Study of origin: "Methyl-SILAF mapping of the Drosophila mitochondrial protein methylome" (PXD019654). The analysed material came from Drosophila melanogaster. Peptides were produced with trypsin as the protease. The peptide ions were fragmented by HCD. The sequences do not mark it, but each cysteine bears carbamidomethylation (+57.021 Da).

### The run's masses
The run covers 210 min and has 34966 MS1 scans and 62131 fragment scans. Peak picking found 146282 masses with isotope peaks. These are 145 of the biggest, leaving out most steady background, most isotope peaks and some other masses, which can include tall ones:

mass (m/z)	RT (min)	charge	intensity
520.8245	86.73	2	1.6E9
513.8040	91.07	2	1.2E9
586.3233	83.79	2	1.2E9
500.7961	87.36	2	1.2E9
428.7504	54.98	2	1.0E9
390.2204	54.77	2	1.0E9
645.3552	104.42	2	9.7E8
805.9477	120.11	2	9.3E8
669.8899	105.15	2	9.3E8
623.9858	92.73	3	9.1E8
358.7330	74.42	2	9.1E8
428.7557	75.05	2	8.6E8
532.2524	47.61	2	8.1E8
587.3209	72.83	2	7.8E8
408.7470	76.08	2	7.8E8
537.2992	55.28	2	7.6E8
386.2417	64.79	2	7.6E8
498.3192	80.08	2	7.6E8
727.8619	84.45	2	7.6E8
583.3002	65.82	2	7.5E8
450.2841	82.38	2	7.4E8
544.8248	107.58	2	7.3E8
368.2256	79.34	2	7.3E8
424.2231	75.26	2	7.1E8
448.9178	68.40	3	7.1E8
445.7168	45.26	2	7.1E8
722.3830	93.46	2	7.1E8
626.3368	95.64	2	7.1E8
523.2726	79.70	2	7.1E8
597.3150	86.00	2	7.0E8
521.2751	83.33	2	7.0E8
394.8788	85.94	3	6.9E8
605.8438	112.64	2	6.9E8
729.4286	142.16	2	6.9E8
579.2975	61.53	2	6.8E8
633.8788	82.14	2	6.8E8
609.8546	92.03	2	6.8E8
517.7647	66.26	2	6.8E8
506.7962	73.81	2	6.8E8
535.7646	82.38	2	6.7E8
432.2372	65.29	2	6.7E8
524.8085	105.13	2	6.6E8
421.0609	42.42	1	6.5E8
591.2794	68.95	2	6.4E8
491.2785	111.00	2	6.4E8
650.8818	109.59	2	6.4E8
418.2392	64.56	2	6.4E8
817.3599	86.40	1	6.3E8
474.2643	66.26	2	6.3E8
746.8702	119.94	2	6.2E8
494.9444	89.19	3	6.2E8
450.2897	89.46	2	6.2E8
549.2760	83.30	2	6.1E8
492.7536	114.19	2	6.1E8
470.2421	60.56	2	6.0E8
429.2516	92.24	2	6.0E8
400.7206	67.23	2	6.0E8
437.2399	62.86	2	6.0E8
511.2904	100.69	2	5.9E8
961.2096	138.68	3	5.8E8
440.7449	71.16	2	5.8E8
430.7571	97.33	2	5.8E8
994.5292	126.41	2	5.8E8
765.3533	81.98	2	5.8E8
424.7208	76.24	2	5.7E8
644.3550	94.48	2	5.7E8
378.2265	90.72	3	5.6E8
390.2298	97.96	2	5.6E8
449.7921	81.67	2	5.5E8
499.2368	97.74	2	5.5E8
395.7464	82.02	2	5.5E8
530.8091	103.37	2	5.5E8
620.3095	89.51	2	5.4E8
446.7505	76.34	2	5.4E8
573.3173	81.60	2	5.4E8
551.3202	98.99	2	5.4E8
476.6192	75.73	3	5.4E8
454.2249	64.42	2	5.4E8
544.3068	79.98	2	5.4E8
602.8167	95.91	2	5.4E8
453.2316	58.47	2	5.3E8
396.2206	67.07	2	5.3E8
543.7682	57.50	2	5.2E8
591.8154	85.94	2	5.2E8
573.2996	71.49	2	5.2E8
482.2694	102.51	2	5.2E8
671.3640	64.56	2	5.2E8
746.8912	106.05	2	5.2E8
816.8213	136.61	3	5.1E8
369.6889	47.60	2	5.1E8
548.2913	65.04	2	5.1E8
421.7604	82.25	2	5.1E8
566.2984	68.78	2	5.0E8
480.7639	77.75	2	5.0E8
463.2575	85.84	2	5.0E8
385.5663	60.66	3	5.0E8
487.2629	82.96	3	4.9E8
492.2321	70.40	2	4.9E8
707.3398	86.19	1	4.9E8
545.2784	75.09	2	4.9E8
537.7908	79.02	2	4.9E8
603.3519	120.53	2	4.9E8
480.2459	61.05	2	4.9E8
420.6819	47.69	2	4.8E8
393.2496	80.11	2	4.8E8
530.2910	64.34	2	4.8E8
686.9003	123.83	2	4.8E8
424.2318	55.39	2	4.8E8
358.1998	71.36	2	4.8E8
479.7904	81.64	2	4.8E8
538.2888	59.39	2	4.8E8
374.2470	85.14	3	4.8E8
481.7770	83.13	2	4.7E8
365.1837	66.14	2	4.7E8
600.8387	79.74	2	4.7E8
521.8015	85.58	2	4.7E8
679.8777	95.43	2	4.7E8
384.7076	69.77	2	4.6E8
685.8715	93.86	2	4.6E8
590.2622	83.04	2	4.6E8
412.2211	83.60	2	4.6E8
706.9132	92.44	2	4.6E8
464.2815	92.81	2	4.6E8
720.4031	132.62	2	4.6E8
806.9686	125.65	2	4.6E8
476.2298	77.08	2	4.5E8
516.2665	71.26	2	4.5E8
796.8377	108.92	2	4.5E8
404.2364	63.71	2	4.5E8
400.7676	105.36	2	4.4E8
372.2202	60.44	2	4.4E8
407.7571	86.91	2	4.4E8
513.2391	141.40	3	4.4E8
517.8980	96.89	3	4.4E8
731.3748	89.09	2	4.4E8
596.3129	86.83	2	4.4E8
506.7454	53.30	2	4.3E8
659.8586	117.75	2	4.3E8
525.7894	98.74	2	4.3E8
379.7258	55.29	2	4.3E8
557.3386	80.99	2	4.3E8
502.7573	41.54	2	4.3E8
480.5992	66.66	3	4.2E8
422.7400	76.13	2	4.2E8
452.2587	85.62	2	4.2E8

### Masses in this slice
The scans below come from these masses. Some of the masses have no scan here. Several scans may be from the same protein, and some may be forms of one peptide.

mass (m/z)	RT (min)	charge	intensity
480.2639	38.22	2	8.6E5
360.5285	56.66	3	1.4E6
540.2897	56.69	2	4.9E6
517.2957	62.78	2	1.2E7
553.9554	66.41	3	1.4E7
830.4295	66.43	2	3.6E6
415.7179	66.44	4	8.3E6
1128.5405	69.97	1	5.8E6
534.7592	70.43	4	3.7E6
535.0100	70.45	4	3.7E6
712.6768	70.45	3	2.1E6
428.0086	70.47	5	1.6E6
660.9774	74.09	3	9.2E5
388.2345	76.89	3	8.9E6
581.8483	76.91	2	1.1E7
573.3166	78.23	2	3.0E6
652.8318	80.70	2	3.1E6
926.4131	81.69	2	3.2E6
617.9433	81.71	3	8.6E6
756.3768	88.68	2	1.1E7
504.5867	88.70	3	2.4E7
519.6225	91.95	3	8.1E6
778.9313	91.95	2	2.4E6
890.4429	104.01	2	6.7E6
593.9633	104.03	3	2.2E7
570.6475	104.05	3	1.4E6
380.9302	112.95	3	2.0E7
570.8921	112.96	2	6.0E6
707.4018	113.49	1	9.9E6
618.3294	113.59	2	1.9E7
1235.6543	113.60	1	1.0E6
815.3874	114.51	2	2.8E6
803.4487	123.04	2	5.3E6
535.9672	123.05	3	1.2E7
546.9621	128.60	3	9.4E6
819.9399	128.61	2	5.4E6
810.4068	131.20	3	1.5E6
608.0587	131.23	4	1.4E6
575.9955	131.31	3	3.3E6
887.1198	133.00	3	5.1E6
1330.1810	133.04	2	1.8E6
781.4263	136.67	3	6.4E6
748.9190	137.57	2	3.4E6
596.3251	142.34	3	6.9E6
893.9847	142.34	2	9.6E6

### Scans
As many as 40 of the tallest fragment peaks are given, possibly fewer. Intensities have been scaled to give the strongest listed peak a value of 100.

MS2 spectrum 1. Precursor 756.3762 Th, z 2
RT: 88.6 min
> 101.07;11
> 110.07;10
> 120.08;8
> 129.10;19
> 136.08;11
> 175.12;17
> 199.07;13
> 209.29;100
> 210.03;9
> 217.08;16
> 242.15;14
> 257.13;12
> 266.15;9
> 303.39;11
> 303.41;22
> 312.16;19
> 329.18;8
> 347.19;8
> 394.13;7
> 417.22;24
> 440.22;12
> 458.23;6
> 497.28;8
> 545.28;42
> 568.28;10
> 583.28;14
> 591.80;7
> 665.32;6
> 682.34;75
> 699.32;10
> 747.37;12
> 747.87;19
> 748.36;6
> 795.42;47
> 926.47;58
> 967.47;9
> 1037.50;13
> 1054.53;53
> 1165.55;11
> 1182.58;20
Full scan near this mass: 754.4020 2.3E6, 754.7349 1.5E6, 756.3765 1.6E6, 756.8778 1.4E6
Candidates, best first:
1) ESLQQMLHQNQR - very high, 99%
Ions assigned: 101.07: Q immonium | 110.07: H immonium | 175.12: y(1) | 199.07: b(2)-H2O | 217.08: b(2) | 242.15: internal LQ | 257.13: internal QQ | 312.16: b(3)-H2O | 329.18: internal SLQ | 417.22: y(3) | 440.22: b(4)-H2O | 458.23: b(4) | 545.28: y(4) | 568.28: b(5)-H2O | 583.28: y(9)-NH3^2 | 591.80: y(9)^2 | 665.32: y(5)-NH3 | 682.34: y(5) | 699.32: b(6)-H2O | 747.37: precursor-H2O^2 | 747.87: precursor-NH3^2 | 795.42: y(6) | 926.47: y(7) | 967.47: b(8) | 1037.50: y(8)-NH3 | 1054.53: y(8) | 1165.55: y(9)-NH3 | 1182.58: y(9)

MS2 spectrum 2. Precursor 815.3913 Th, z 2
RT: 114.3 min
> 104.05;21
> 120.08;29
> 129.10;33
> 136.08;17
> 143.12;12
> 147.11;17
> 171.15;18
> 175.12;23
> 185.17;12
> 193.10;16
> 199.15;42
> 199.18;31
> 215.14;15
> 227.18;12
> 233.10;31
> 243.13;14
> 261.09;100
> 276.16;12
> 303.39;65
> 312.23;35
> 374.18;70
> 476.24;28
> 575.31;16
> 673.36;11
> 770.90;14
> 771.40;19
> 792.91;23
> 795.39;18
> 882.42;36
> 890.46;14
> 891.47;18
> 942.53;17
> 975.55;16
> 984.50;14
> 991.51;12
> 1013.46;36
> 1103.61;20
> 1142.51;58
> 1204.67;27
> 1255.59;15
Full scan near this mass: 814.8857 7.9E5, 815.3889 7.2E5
Candidates, best first:
1) MELIEMSGYVAEEK with an M+1 precursor - very high, 99%
Ions assigned: 104.05: M immonium | 129.10: y(1)-H2O | 136.08: Y immonium | 147.11: y(1) | 199.18: internal LI-CO | 215.14: internal EL-CO | 227.18: internal LI | 233.10: a(2) | 243.13: internal EL | 261.09: b(2) | 276.16: y(2) | 374.18: b(3) | 476.24: y(4) | 575.31: y(5) | 795.39: y(7) | 882.42: y(8) | 1013.46: y(9) | 1142.51: y(10) | 1255.59: y(11)

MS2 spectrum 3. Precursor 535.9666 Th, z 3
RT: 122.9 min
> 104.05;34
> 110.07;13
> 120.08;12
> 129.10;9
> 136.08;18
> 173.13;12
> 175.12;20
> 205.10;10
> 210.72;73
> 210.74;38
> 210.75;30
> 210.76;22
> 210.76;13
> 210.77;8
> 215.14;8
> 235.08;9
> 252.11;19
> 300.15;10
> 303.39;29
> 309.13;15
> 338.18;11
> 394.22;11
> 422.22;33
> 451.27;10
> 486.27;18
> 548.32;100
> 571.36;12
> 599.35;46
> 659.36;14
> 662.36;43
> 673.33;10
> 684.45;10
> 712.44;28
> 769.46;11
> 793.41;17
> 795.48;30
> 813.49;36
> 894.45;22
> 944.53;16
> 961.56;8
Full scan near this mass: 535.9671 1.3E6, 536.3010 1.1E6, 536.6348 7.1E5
Candidates, best first:
1) TLRDIITMNPLYR - very high, 99%
Ions assigned: 104.05: M immonium | 136.08: Y immonium | 175.12: y(1) | 215.14: b(2) | 338.18: y(2) | 451.27: y(3) | 486.27: b(4) | 548.32: y(4) | 571.36: a(5) | 599.35: b(5) | 662.36: y(5) | 684.45: a(6) | 712.44: b(6) | 793.41: y(6) | 795.48: b(7)-H2O | 813.49: b(7) | 894.45: y(7) | 944.53: b(8)

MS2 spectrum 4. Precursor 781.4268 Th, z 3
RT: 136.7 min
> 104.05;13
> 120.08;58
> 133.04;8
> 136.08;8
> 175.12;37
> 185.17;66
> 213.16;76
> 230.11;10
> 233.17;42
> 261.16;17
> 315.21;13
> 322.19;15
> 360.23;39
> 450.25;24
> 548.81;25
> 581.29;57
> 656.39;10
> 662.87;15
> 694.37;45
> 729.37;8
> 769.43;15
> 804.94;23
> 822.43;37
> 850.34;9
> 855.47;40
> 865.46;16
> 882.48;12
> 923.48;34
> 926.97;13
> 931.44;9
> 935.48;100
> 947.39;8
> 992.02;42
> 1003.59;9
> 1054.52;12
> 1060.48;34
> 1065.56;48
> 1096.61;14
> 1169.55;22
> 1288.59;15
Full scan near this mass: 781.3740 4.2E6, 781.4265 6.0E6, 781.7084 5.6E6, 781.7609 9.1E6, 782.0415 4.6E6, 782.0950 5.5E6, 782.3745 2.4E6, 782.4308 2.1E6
Candidates, best first:
1) VLFICTANVIDTIPEPLRDR - very high, 99%
Ions assigned: 120.08: F immonium | 133.04: C(cam) immonium | 175.12: y(1) | 185.17: a(2) | 213.16: b(2) | 233.17: internal LF-CO | 261.16: internal LF | 360.23: b(3) | 548.81: y(9)^2 | 656.39: y(5) | 662.87: y(11)^2 | 769.43: y(13)^2 | 804.94: y(14)^2 | 855.47: y(15)^2 | 865.46: y(7)-NH3 | 882.48: y(7) | 926.97: y(16)-NH3^2 | 935.48: y(16)^2 | 992.02: y(17)^2 | 1065.56: y(18)^2 | 1096.61: y(9)
Another precursor seems to contribute: IPHFAYSDEIDMTQLMQFR, charge 3, m/z 781.37; its peaks: 322.19: y(2) | 450.25: y(3) | 581.29: y(4) | 694.37: y(5) | 729.37: b(6) | 822.43: y(6) | 923.48: y(7) | 931.44: b(8) | 1054.52: y(8) | 1060.48: b(9) | 1169.55: y(9) | 1288.59: b(11)

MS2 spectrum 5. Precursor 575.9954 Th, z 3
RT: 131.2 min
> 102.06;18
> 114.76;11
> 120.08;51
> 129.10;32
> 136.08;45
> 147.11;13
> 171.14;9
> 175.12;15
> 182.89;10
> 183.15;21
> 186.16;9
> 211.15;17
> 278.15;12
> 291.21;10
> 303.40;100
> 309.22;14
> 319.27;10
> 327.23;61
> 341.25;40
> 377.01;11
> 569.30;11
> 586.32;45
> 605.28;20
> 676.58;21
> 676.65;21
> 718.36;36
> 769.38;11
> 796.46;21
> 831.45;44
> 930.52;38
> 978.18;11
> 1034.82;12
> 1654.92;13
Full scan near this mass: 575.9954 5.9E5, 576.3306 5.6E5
Candidates, best first:
1) TKIENPLVLIDEVDK - high, 90%
Ions assigned: 102.06: E immonium | 129.10: y(1)-H2O | 147.11: y(1) | 569.30: b(5)-NH3 | 586.32: b(5) | 605.28: y(5) | 718.36: y(6) | 796.46: b(7) | 831.45: y(7) | 930.52: y(8)

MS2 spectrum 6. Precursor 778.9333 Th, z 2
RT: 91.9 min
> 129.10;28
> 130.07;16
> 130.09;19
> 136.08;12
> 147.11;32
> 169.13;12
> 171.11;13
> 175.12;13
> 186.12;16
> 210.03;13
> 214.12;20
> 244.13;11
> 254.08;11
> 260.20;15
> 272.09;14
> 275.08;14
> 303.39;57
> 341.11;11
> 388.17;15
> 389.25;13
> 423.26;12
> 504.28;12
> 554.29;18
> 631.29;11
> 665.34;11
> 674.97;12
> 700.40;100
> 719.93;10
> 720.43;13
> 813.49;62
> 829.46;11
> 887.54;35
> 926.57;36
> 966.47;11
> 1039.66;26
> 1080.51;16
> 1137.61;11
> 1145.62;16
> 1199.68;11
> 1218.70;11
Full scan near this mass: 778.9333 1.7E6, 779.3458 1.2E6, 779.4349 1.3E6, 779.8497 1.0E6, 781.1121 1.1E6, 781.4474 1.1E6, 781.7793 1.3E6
Candidates, best first:
1) SGVNCLILPVDNKK - very high, 99%
Ions assigned: 129.10: y(1)-H2O | 130.09: y(1)-NH3 | 147.11: y(1) | 186.12: internal VN-CO | 214.12: internal VN | 244.13: b(3) | 275.08: internal NC | 388.17: internal NCL | 389.25: y(3) | 504.28: y(4) | 554.29: internal PVDNK | 631.29: b(6) | 700.40: y(6) | 813.49: y(7) | 926.57: y(8) | 1039.66: y(9) | 1199.68: y(10)

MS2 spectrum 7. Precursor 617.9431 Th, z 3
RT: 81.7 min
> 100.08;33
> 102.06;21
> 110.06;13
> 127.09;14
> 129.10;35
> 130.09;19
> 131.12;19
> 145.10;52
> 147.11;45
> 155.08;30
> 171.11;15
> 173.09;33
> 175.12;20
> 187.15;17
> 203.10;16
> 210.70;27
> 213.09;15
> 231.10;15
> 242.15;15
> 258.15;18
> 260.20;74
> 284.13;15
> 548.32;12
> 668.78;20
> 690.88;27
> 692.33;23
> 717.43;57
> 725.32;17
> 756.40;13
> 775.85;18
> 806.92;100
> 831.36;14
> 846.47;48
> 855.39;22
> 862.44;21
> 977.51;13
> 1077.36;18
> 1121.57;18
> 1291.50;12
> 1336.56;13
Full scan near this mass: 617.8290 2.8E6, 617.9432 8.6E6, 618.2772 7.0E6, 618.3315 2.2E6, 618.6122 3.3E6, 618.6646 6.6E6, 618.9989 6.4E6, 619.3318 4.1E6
Candidates, best first:
1) ATETLNDDHYGMEDIK - very high, 99%
Ions assigned: 102.06: E immonium | 129.10: y(1)-H2O | 130.09: y(1)-NH3 | 145.10: a(2) | 147.11: y(1) | 155.08: b(2)-H2O | 173.09: b(2) | 260.20: y(2) | 284.13: b(3)-H2O | 668.78: y(11)^2 | 692.33: y(6) | 725.32: y(12)^2 | 775.85: y(13)^2 | 831.36: y(14)-H2O^2 | 855.39: y(7) | 1336.56: y(11)

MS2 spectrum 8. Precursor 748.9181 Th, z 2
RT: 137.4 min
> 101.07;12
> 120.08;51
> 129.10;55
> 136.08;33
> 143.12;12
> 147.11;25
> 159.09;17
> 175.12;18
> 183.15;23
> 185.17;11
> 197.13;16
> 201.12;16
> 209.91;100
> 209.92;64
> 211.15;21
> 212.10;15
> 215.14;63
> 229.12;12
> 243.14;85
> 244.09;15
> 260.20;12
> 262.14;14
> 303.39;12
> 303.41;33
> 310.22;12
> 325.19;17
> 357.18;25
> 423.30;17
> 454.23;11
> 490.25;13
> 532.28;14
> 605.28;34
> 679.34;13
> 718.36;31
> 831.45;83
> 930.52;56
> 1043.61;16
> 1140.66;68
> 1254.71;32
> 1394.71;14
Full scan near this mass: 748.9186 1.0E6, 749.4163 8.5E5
Compared with scan 5, this peptide measures about 229.14 Da lighter. Recurring here: scan 5's y(1), y(5), y(6), y(7) and y(8). Moved by the same mass: scan 5's b(5) to 357.18 (b(3) here).
Candidates, best first:
1) IENPLVLIDEVDK - very high, 99%
Ions assigned: 129.10: y(1)-H2O | 147.11: y(1) | 183.15: internal PL-CO | 201.12: internal ID-CO | 211.15: internal PL | 212.10: internal NP | 215.14: a(2) | 229.12: internal ID | 243.14: b(2) | 244.09: internal EN | 262.14: y(2) | 310.22: internal PLV | 325.19: internal NPL | 357.18: b(3) | 423.30: internal PLVL | 454.23: b(4) | 490.25: y(4) | 605.28: y(5) | 718.36: y(6) | 831.45: y(7) | 930.52: y(8) | 1043.61: y(9) | 1140.66: y(10) | 1254.71: y(11)

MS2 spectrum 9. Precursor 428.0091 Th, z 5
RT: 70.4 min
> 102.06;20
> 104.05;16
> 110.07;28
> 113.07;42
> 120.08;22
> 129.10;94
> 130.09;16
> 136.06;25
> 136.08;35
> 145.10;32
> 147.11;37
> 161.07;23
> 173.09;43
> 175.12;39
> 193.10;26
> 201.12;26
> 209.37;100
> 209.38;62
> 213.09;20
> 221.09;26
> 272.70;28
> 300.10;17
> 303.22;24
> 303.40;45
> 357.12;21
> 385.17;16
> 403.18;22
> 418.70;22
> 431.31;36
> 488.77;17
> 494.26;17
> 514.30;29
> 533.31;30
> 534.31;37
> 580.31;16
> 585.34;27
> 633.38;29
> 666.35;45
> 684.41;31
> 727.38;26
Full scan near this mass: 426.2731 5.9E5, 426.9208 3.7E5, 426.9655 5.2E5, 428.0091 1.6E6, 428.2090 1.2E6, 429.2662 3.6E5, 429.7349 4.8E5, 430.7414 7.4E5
Candidates, best first:
1) ATETLNDDHYGMEDIKKR - high, 90%
Ions assigned: 102.06: E immonium | 104.05: M immonium | 110.07: H immonium | 136.08: Y immonium | 145.10: a(2) | 173.09: b(2) | 175.12: y(1) | 272.70: y(4)^2 | 303.22: y(2) | 385.17: b(4)-H2O | 403.18: b(4) | 431.31: y(3) | 488.77: y(8)^2

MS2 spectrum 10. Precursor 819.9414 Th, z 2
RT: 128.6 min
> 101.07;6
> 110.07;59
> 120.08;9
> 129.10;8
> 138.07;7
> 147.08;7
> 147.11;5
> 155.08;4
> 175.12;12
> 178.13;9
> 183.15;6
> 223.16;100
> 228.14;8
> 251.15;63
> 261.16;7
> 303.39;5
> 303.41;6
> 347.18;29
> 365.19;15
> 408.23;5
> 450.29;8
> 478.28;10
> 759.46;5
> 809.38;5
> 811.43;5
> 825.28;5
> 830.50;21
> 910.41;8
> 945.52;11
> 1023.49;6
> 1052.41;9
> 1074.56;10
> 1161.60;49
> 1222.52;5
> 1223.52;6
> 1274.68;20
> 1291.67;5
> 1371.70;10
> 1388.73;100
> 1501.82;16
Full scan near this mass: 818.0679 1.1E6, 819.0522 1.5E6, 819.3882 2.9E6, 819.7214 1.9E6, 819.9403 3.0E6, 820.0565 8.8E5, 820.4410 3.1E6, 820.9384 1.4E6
Candidates, best first:
1) HINISEDALNMLIR - very high, 99%
Ions assigned: 110.07: H immonium | 175.12: y(1) | 223.16: a(2) | 228.14: internal IN | 251.15: b(2) | 347.18: b(3)-H2O | 365.19: b(3) | 450.29: a(4) | 478.28: b(4) | 759.46: y(6) | 809.38: b(7) | 811.43: precursor-NH3^2 | 830.50: y(7) | 945.52: y(8) | 1074.56: y(9) | 1161.60: y(10) | 1274.68: y(11) | 1371.70: y(12)-NH3 | 1388.73: y(12) | 1501.82: y(13)

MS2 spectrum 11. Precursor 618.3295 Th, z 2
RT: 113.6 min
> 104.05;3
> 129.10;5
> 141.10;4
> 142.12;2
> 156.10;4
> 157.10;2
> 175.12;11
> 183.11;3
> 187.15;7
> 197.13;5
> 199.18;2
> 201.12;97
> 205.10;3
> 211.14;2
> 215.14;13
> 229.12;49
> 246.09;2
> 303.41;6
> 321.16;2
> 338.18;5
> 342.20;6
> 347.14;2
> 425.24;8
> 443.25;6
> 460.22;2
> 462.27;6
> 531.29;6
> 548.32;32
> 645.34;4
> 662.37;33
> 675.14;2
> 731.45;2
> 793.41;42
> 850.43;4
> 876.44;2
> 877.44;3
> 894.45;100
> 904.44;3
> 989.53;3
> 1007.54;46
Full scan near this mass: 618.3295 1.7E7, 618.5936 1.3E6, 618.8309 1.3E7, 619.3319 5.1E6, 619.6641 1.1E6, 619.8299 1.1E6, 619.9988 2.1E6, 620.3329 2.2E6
Compared with scan 3, this peptide measures about 370.23 Da lighter. Shared peaks include that scan's y(1), y(2), y(4), y(5), y(6) and y(7). Shifted by that mass: scan 3's b(5) to 229.12 (b(2) here), b(6) to 342.20 (b(3) here), b(7) to 443.25 (b(4) here).
Candidates, best first:
1) DIITMNPLYR - very high, 99%
Ions assigned: 104.05: M immonium | 175.12: y(1) | 187.15: internal IT-CO | 197.13: internal IT-H2O | 201.12: a(2) | 211.14: internal PL | 215.14: internal IT | 229.12: b(2) | 246.09: internal MN | 321.16: y(2)-NH3 | 338.18: y(2) | 342.20: b(3) | 347.14: internal TMN | 425.24: b(4)-H2O | 443.25: b(4) | 460.22: internal ITMN | 531.29: y(4)-NH3 | 548.32: y(4) | 645.34: y(5)-NH3 | 662.37: y(5) | 793.41: y(6) | 876.44: y(7)-H2O | 894.45: y(7) | 989.53: y(8)-H2O | 1007.54: y(8)

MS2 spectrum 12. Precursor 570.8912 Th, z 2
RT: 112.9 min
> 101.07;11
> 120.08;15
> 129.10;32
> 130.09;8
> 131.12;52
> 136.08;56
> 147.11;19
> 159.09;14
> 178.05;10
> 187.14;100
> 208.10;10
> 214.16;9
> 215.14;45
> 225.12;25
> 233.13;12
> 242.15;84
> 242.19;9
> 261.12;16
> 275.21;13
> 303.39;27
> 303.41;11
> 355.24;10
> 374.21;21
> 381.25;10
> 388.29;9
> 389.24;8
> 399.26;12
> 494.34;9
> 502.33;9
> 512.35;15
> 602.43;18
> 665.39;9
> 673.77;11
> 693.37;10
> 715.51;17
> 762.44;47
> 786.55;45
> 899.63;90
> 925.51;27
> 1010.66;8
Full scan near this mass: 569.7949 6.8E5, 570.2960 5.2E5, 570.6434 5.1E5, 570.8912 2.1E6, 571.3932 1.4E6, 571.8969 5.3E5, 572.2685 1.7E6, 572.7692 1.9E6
Candidates, best first:
1) LQLALTLLKK - very high, 99%
Ions assigned: 101.07: Q immonium | 129.10: y(1)-H2O | 130.09: y(1)-NH3 | 147.11: y(1) | 214.16: a(2) | 225.12: b(2)-NH3 | 242.15: b(2) | 275.21: y(2) | 355.24: b(3) | 388.29: y(3) | 399.26: internal LALT | 602.43: y(5) | 715.51: y(6) | 786.55: y(7) | 899.63: y(8) | 1010.66: y(9)-NH3

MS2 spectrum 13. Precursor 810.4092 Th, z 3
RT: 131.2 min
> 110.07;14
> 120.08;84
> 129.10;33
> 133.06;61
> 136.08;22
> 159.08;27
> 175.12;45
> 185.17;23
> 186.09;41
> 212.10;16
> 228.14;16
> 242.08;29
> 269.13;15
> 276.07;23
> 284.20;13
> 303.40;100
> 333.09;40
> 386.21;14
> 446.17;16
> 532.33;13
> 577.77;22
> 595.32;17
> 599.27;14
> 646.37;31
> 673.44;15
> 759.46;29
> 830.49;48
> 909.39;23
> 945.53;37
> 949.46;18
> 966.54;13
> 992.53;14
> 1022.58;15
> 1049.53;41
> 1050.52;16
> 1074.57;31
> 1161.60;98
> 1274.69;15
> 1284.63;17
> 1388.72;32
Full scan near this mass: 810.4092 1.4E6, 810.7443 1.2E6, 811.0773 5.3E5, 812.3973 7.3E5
Candidates, best first:
1) DCGLTDKHINISEDALNMLIR with an M+1 precursor - very high, 99%
Ions assigned: 110.07: H immonium | 175.12: y(1) | 228.14: internal IN | 276.07: b(2) | 333.09: b(3) | 446.17: b(4) | 532.33: y(4) | 577.77: b(10)^2 | 646.37: y(5) | 759.46: y(6) | 830.49: y(7) | 909.39: b(8)-H2O | 945.53: y(8) | 1074.57: y(9) | 1161.60: y(10) | 1274.69: y(11) | 1388.72: y(12)

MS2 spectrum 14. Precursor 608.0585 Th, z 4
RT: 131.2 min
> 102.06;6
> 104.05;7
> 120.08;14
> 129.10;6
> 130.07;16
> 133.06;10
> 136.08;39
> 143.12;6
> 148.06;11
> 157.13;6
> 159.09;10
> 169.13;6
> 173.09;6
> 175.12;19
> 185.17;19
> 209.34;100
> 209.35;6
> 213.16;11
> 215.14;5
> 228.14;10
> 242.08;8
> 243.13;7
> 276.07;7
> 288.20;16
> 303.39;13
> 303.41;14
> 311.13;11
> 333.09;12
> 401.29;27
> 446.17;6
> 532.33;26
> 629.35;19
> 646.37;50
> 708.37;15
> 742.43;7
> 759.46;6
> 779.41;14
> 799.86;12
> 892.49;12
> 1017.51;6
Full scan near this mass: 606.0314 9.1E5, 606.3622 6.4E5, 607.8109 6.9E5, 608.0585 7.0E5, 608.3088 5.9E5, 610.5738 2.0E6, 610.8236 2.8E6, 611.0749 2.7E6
Candidates, best first:
1) DCGLTDKHINISEDALNMLIR with an M+1 precursor - very high, 99%
Ions assigned: 102.06: E immonium | 104.05: M immonium | 175.12: y(1) | 276.07: b(2) | 288.20: y(2) | 333.09: b(3) | 401.29: y(3) | 446.17: b(4) | 532.33: y(4) | 629.35: y(5)-NH3 | 646.37: y(5) | 742.43: y(6)-NH3 | 759.46: y(6) | 799.86: b(14)^2

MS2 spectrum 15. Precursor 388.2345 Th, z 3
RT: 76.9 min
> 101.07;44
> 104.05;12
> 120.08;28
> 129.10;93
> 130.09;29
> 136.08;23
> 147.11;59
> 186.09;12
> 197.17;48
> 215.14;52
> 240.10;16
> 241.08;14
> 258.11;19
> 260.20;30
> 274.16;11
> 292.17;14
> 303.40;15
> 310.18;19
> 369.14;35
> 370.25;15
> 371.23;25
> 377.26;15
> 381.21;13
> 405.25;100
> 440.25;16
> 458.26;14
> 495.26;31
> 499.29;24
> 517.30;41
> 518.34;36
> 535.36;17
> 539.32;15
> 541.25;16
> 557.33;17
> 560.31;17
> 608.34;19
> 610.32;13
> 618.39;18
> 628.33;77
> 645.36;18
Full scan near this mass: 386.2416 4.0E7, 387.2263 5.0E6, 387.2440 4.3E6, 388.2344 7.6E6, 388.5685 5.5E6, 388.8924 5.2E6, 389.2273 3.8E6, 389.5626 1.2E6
Candidates, best first:
1) KYILQEQLK - very high, 99%
Ions assigned: 101.07: Q immonium | 129.10: y(1)-H2O | 130.09: y(1)-NH3 | 136.08: Y immonium | 147.11: y(1) | 240.10: internal QE-H2O | 258.11: internal QE | 260.20: y(2) | 274.16: b(2)-H2O | 292.17: b(2) | 370.25: y(3)-H2O | 371.23: y(3)-NH3 | 377.26: a(3) | 405.25: b(3) | 499.29: y(4)-H2O | 517.30: y(4) | 518.34: b(4) | 628.33: y(5)-NH3 | 645.36: y(5)
Another precursor seems to contribute: KLDTVINAYK, charge 3, m/z 388.89; its peaks: 310.18: y(2) | 381.21: y(3) | 458.26: b(4) | 495.26: y(4) | 557.33: b(5) | 608.34: y(5)

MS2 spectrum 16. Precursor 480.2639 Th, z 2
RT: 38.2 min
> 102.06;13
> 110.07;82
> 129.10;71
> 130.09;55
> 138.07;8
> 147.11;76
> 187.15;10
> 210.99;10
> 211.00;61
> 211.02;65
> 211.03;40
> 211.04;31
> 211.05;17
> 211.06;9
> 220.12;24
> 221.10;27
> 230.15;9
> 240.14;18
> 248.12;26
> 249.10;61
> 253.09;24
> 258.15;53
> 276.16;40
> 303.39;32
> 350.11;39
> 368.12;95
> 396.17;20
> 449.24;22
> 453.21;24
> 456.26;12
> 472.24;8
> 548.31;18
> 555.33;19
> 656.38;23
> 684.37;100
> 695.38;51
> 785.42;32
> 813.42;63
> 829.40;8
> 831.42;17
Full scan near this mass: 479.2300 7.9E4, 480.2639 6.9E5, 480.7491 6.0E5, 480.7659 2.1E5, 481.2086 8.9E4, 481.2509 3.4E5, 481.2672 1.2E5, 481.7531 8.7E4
Candidates, best first:
1) IGREVEEK - moderate, 75%
2) another sequence or form - very low, 25%
Ions assigned: 102.06: E immonium | 129.10: y(1)-H2O | 130.09: y(1)-NH3 | 147.11: y(1) | 220.12: b(4)-NH3^2 | 258.15: y(2)-H2O | 276.16: y(2) | 456.26: b(4) | 555.33: b(5) | 656.38: a(6) | 684.37: b(6) | 785.42: a(7) | 813.42: b(7) | 829.40: y(7)-NH3

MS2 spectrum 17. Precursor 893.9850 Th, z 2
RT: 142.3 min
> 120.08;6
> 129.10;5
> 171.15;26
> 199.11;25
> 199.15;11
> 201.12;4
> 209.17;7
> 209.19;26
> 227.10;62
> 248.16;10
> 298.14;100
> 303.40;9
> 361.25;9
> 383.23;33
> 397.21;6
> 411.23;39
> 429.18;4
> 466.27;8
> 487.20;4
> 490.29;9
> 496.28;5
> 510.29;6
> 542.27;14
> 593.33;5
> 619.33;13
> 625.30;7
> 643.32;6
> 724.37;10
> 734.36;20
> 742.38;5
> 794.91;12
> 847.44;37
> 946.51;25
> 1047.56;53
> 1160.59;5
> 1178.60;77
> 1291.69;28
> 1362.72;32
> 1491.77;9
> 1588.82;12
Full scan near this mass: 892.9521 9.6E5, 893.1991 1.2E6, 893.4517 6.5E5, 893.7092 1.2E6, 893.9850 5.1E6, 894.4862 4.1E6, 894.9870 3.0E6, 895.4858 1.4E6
Candidates, best first:
1) VVPEAIMTVIDEELTK - very high, 99%
Ions assigned: 129.10: y(1)-H2O | 171.15: a(2) | 199.11: internal PE-CO | 199.15: b(2) | 201.12: internal TV | 227.10: internal PE | 248.16: y(2) | 298.14: internal PEA | 361.25: y(3) | 397.21: internal VPEA | 411.23: internal PEAI | 487.20: internal IDEE | 490.29: y(4) | 496.28: b(5) | 542.27: internal PEAIM | 619.33: y(5) | 643.32: internal PEAIMT | 734.36: y(6) | 794.91: y(14)^2 | 847.44: y(7) | 946.51: y(8) | 1047.56: y(9) | 1160.59: y(10)-H2O | 1178.60: y(10) | 1291.69: y(11) | 1362.72: y(12) | 1491.77: y(13) | 1588.82: y(14)

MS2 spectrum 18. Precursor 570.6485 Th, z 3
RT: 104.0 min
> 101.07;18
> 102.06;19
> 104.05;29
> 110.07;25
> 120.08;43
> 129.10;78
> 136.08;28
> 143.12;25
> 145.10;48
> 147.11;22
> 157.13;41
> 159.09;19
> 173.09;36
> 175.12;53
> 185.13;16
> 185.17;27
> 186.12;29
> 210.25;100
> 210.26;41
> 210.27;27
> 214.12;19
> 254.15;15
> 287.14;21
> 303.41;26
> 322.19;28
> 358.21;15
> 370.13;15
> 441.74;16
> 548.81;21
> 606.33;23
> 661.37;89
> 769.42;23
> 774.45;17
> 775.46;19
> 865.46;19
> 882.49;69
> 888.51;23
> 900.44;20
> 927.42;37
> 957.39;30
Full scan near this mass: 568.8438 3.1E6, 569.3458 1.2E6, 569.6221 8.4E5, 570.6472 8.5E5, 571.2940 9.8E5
Relative to scan 4, this peptide measures about 632.33 Da lighter. The peaks in common include scan 4's y(1), y(7), y(9)^2 and y(13)^2.
Candidates, best first:
1) TANVIDTIPEPLRDR - high, 90%
Ions assigned: 102.06: E immonium | 145.10: a(2) | 173.09: b(2) | 175.12: y(1) | 287.14: b(3) | 441.74: y(7)^2 | 548.81: y(9)^2 | 606.33: y(10)^2 | 769.42: y(13)^2 | 865.46: y(7)-NH3 | 882.49: y(7)

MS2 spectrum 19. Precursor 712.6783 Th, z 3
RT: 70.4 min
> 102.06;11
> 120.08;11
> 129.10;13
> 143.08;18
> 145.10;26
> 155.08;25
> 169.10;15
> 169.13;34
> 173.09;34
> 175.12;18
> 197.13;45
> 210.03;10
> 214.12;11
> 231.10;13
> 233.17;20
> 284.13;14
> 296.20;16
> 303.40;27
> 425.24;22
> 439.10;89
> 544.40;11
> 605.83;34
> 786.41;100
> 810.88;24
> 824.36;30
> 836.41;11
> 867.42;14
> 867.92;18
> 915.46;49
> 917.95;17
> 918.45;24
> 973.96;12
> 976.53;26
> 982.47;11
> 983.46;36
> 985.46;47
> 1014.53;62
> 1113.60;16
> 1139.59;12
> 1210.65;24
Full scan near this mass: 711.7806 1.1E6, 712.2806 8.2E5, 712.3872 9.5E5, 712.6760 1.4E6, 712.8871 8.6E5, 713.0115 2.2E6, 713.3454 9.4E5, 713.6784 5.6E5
Relative to scan 7, the neutral mass is about 284.21 Da heavier. Shared peaks include that scan's b(2). Moved by the same mass, divided by the ion's charge: scan 7's y(2) to 544.40 (y(4) here), y(6) to 976.53 (y(8) here), y(7) to 1139.59 (y(9) here), y(11)^2 to 810.88 (y(13)^2 here), y(12)^2 to 867.42 (y(14)^2 here).
Candidates, best first:
1) ATETLNDDHYGMEDIKKR - high, 90%
Ions assigned: 102.06: E immonium | 145.10: a(2) | 155.08: b(2)-H2O | 173.09: b(2) | 175.12: y(1) | 284.13: b(3)-H2O | 544.40: y(4) | 810.88: y(13)^2 | 867.42: y(14)^2 | 867.92: y(14)^2 isotope | 917.95: y(15)^2 | 918.45: y(15)^2 isotope | 976.53: y(8) | 982.47: y(16)^2 | 1139.59: y(9)

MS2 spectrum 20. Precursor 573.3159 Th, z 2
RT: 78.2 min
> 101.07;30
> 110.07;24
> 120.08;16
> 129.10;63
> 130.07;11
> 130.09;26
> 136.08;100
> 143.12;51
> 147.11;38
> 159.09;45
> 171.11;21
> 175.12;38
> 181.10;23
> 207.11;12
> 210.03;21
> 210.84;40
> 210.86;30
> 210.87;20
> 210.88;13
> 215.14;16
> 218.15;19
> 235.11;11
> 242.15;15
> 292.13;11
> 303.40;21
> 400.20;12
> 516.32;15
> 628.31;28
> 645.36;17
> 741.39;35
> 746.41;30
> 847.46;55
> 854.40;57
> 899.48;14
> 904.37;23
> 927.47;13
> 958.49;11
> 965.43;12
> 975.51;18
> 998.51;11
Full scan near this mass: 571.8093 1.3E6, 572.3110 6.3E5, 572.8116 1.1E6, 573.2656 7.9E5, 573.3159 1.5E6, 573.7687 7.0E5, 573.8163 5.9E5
Candidates, best first:
1) GLQTTEEVLR - very high, 99%
Ions assigned: 101.07: Q immonium | 143.12: a(2) | 171.11: b(2) | 175.12: y(1) | 516.32: y(4) | 645.36: y(5) | 746.41: y(6) | 847.46: y(7) | 958.49: y(8)-NH3 | 975.51: y(8)

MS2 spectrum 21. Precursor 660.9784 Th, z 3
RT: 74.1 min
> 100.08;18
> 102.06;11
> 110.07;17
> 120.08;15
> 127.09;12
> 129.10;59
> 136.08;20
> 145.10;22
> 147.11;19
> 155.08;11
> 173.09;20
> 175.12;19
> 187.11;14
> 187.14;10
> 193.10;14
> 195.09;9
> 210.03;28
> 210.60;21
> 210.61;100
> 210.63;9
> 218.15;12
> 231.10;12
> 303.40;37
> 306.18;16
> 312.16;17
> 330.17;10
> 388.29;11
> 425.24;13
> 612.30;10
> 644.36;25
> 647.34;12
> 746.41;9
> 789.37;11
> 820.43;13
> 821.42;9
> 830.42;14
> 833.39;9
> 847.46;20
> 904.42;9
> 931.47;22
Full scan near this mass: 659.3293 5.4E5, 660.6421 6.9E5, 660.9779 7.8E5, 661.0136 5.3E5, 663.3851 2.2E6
Candidates, best first:
1) ATETLNDDHYGMEDIKK with an M+1 precursor - high, 90%
Ions assigned: 102.06: E immonium | 110.07: H immonium | 129.10: y(1)-H2O | 136.08: Y immonium | 145.10: a(2) | 147.11: y(1) | 155.08: b(2)-H2O | 173.09: b(2) | 388.29: y(3) | 612.30: b(6)-H2O | 789.37: y(13)^2 | 820.43: y(7) | 904.42: y(15)^2

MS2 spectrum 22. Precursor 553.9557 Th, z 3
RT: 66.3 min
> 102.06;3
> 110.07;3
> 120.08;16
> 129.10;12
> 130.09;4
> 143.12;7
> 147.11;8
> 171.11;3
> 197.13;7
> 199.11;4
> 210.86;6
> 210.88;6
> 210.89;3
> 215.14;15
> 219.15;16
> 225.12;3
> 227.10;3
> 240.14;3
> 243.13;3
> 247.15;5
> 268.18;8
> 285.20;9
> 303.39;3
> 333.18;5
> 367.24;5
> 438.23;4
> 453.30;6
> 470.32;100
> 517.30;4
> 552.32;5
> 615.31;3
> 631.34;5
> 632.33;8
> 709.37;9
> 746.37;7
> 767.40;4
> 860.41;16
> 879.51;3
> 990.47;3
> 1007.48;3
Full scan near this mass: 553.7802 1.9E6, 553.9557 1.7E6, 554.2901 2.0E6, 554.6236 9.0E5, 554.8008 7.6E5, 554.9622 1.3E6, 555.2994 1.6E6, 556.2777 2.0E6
Candidates, best first:
1) ELGIEKDDKDAIGEK - very high, 99%
Ions assigned: 102.06: a(1) | 129.10: y(1)-H2O | 130.09: y(1)-NH3 | 147.11: y(1) | 215.14: a(2) | 225.12: b(2)-H2O | 243.13: b(2) | 333.18: y(3) | 438.23: y(8)^2 | 517.30: y(5) | 615.31: y(6)-NH3 | 632.33: y(6) | 709.37: y(13)^2 | 767.40: b(7)-H2O | 990.47: y(9)

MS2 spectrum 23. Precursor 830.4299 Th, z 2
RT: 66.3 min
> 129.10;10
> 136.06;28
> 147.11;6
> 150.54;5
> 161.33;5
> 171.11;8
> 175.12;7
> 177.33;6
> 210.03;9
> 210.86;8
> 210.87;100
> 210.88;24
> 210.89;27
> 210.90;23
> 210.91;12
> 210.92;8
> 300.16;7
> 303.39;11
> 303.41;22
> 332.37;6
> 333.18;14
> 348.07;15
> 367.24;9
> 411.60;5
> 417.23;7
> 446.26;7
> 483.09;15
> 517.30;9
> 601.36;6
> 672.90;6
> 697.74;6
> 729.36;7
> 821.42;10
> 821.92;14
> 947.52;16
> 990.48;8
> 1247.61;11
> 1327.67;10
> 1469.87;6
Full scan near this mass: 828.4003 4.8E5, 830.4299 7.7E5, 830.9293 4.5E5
Same neutral mass as scan 22, at another charge and at about the same time. The peaks in common include scan 22's y(1), y(3), y(5) and y(9).
Candidates, best first:
1) ELGIEKDDKDAIGEK - very high, 99%
Ions assigned: 129.10: y(1)-H2O | 147.11: y(1) | 300.16: b(3) | 333.18: y(3) | 446.26: y(4) | 517.30: y(5) | 821.42: precursor-H2O^2 | 821.92: precursor-H2O^2 isotope | 990.48: y(9) | 1247.61: y(11) | 1327.67: b(12)

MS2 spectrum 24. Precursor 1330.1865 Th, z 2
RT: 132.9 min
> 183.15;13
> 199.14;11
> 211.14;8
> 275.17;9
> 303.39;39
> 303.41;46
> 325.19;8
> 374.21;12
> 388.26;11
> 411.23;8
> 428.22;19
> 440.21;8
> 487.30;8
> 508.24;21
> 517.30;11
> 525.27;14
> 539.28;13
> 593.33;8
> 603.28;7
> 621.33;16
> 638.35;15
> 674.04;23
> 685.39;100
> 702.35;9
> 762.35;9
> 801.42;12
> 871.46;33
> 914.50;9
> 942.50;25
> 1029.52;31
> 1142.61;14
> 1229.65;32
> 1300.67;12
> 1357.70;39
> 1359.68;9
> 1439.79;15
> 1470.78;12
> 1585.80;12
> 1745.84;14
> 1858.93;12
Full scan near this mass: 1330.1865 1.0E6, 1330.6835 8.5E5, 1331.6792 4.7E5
Candidates, best first:
1) VVDNPIYLCDLGASLSAGEPAELQK - high, 90%
Ions assigned: 183.15: internal PI-CO | 199.14: b(2) | 211.14: internal PI | 275.17: y(2) | 325.19: internal NPI | 374.21: internal PIY | 388.26: y(3) | 411.23: internal PAEL | 428.22: b(4) | 440.21: internal DNPI | 487.30: internal PIYL | 508.24: b(5)-NH3 | 517.30: y(4) | 525.27: b(5) | 539.28: internal PAELQ | 621.33: b(6)-NH3 | 638.35: b(6) | 685.39: y(6) | 762.35: internal PIYLCD | 801.42: b(7) | 871.46: y(8) | 914.50: b(8) | 942.50: y(9) | 1029.52: y(10) | 1142.61: y(11) | 1229.65: y(12) | 1300.67: y(13) | 1357.70: y(14) | 1359.68: b(12) | 1470.78: y(15) | 1585.80: y(16) | 1745.84: y(17) | 1858.93: y(18)

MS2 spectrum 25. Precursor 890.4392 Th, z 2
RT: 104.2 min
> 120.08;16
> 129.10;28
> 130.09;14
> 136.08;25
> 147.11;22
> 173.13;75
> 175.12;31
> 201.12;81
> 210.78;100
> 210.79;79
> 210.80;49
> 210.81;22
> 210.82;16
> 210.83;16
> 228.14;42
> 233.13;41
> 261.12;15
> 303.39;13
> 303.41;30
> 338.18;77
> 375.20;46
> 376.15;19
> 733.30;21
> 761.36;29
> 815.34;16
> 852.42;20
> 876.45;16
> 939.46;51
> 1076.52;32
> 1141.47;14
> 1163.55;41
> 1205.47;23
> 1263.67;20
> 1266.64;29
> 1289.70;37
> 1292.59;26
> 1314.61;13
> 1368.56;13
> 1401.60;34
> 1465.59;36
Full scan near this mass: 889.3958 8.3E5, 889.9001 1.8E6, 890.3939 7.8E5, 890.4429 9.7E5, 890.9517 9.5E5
Candidates, best first:
1) LNFLESHSSEFNVTR - very high, 99%
Ions assigned: 120.08: F immonium | 175.12: y(1) | 228.14: b(2) | 375.20: b(3) | 852.42: y(7) | 939.46: y(8) | 1076.52: y(9) | 1163.55: y(10) | 1292.59: y(11)

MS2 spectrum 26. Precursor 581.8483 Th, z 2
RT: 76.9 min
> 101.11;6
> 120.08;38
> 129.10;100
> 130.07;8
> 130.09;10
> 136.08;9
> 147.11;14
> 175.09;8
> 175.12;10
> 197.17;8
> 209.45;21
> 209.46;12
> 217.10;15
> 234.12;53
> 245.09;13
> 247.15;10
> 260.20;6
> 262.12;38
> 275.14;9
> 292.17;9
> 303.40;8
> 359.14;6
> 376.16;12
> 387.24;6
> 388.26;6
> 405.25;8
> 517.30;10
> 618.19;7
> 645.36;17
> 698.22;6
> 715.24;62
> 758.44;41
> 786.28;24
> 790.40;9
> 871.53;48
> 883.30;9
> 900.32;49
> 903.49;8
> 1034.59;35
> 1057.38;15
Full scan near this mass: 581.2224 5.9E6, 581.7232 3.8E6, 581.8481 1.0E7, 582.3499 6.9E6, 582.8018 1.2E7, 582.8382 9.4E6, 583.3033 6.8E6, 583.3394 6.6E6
The same neutral mass as scan 15, at another charge and at about the same time. Shared peaks include that scan's b(2), b(3), y(1), y(2), y(4) and y(5).
Candidates, best first:
1) KYILQEQLK - very high, 99%
Ions assigned: 101.11: a(1) | 129.10: y(1)-H2O | 130.09: y(1)-NH3 | 136.08: Y immonium | 147.11: y(1) | 260.20: y(2) | 275.14: b(2)-NH3 | 292.17: b(2) | 387.24: b(3)-H2O | 388.26: y(3) | 405.25: b(3) | 517.30: y(4) | 645.36: y(5) | 758.44: y(6) | 871.53: y(7) | 903.49: b(7) | 1034.59: y(8)

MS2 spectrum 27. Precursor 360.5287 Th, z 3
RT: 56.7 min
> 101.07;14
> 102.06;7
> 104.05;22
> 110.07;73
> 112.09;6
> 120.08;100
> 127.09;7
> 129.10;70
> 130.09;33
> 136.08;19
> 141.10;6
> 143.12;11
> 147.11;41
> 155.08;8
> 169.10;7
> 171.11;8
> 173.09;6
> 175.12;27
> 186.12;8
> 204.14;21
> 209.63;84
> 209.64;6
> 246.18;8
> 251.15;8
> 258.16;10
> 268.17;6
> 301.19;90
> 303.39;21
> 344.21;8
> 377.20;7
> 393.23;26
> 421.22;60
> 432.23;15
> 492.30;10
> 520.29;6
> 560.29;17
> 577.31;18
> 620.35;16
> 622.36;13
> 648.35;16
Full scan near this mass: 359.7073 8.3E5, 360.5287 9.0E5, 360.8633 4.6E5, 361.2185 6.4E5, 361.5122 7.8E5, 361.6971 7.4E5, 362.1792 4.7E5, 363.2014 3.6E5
Candidates, best first:
1) RTYVGAMPGK - very high, 99%
Ions assigned: 104.05: M immonium | 112.09: R-NH3 immonium | 127.09: internal PG-CO | 129.10: y(1)-H2O | 130.09: y(1)-NH3 | 136.08: Y immonium | 147.11: y(1) | 155.08: internal PG | 186.12: y(2)-H2O | 204.14: y(2) | 258.16: b(2) | 301.19: y(3) | 393.23: a(3) | 421.22: b(3) | 432.23: y(4) | 492.30: a(4) | 520.29: b(4) | 560.29: y(6) | 577.31: b(5) | 620.35: a(6) | 648.35: b(6)

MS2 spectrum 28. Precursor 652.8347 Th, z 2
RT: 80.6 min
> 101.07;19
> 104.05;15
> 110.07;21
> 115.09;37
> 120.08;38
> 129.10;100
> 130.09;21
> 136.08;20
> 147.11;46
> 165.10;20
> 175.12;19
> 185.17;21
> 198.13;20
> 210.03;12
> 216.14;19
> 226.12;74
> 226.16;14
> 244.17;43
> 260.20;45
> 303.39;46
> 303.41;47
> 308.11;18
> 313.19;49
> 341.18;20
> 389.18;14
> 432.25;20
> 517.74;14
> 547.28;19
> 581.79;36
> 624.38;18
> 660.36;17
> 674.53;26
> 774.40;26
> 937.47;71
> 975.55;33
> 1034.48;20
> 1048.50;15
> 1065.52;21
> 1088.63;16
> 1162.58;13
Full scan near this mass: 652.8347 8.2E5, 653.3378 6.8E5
Candidates, best first:
1) AAPQYNIDGDLK - high, 90%
Ions assigned: 101.07: Q immonium | 115.09: a(2) | 129.10: y(1)-H2O | 130.09: y(1)-NH3 | 136.08: Y immonium | 147.11: y(1) | 260.20: y(2) | 389.18: internal PQY | 432.25: y(4) | 547.28: y(5) | 581.79: y(10)^2 | 660.36: y(6) | 774.40: y(7) | 937.47: y(8) | 1048.50: y(9)-NH3 | 1065.52: y(9) | 1162.58: y(10)

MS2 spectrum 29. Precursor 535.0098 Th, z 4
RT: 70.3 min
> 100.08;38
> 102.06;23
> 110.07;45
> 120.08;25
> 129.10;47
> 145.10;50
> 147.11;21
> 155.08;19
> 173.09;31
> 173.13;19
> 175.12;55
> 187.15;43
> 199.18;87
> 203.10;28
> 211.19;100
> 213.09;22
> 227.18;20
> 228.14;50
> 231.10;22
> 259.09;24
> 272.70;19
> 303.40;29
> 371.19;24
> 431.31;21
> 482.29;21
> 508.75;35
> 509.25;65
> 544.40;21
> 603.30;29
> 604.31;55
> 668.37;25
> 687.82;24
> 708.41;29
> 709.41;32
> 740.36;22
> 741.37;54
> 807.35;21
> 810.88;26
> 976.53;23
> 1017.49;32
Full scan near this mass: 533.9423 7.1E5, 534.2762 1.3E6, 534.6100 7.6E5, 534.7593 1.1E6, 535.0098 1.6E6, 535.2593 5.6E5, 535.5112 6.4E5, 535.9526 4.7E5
Candidates, best first:
1) ATETLNDDHYGMEDIKKR with an M+1 precursor - high, 90%
Ions assigned: 102.06: E immonium | 110.07: H immonium | 145.10: a(2) | 155.08: b(2)-H2O | 173.09: b(2) | 175.12: y(1) | 272.70: y(4)^2 | 431.31: y(3) | 544.40: y(4) | 810.88: y(13)^2 | 976.53: y(8)

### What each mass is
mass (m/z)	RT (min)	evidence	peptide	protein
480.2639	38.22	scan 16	IGREVEEK (uncertain)	Lon, if the peptide is right
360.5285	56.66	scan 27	RTYVGAMPGK	Lon
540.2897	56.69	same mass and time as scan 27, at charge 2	RTYVGAMPGK	Lon
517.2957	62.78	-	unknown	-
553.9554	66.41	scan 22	ELGIEKDDKDAIGEK	Lon
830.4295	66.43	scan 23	ELGIEKDDKDAIGEK	Lon
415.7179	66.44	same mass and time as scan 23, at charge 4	ELGIEKDDKDAIGEK	Lon
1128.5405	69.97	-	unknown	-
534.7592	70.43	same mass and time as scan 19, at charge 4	ATETLNDDHYGMEDIKKR	Lon
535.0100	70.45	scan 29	ATETLNDDHYGMEDIKKR with an M+1 precursor	Lon
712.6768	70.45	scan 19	ATETLNDDHYGMEDIKKR	Lon
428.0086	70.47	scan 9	ATETLNDDHYGMEDIKKR	Lon
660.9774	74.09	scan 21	ATETLNDDHYGMEDIKK with an M+1 precursor	Lon
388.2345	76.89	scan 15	KYILQEQLK	Lon
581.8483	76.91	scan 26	KYILQEQLK	Lon
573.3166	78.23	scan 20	GLQTTEEVLR	Mul1
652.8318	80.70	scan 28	AAPQYNIDGDLK	Mul1
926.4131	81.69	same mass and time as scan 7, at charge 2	ATETLNDDHYGMEDIK	Lon
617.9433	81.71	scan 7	ATETLNDDHYGMEDIK	Lon
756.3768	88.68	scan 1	ESLQQMLHQNQR	Lon
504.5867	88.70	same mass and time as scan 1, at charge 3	ESLQQMLHQNQR	Lon
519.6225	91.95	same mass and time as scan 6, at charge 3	SGVNCLILPVDNKK	Lon
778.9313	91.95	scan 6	SGVNCLILPVDNKK	Lon
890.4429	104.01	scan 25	LNFLESHSSEFNVTR	Lon
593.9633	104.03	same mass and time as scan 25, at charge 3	LNFLESHSSEFNVTR	Lon
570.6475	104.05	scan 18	TANVIDTIPEPLRDR	Lon
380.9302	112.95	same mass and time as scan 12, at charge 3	LQLALTLLKK	Lon
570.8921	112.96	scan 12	LQLALTLLKK	Lon
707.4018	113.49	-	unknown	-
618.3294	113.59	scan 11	DIITMNPLYR	Lon
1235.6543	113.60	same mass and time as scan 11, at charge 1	DIITMNPLYR	Lon
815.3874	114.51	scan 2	MELIEMSGYVAEEK with an M+1 precursor	Lon
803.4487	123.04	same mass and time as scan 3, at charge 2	TLRDIITMNPLYR	Lon
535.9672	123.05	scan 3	TLRDIITMNPLYR	Lon
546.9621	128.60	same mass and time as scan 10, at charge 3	HINISEDALNMLIR	Lon
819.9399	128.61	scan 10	HINISEDALNMLIR	Lon
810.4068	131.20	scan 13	DCGLTDKHINISEDALNMLIR with an M+1 precursor	Lon
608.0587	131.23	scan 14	DCGLTDKHINISEDALNMLIR with an M+1 precursor	Lon
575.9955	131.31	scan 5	TKIENPLVLIDEVDK	Lon
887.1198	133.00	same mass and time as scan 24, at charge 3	VVDNPIYLCDLGASLSAGEPAELQK	Lon
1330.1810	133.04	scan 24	VVDNPIYLCDLGASLSAGEPAELQK	Lon
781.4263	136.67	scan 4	VLFICTANVIDTIPEPLRDR	Lon
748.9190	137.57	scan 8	IENPLVLIDEVDK	Lon
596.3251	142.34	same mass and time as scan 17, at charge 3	VVPEAIMTVIDEELTK	Lon
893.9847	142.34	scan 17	VVPEAIMTVIDEELTK	Lon

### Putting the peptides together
- Scans 1, 2, 3, 4, 5, 6, 7, 8, 9, 10, 11, 12, 13, 14, 15, 17, 18, 19, 21, 22, 23, 24, 25, 26, 27 and 29: 21 peptides of Lon protease homolog, mitochondrial (Lon, Q7KUT2). These scans cover residues 340-389, 400-409, 434-442, 447-461, 470-500, 524-541, 604-613, 621-635, 674-707, 722-742 and 948-961 of its 1024 residues. Scan 16 may belong here too.
- Scans 20 and 28: 2 peptides of Mitochondrial E3 ubiquitin protein ligase 1 (Mul1, Q9VZJ9). These scans cover residues 36-47 and 171-180 of its 338 residues.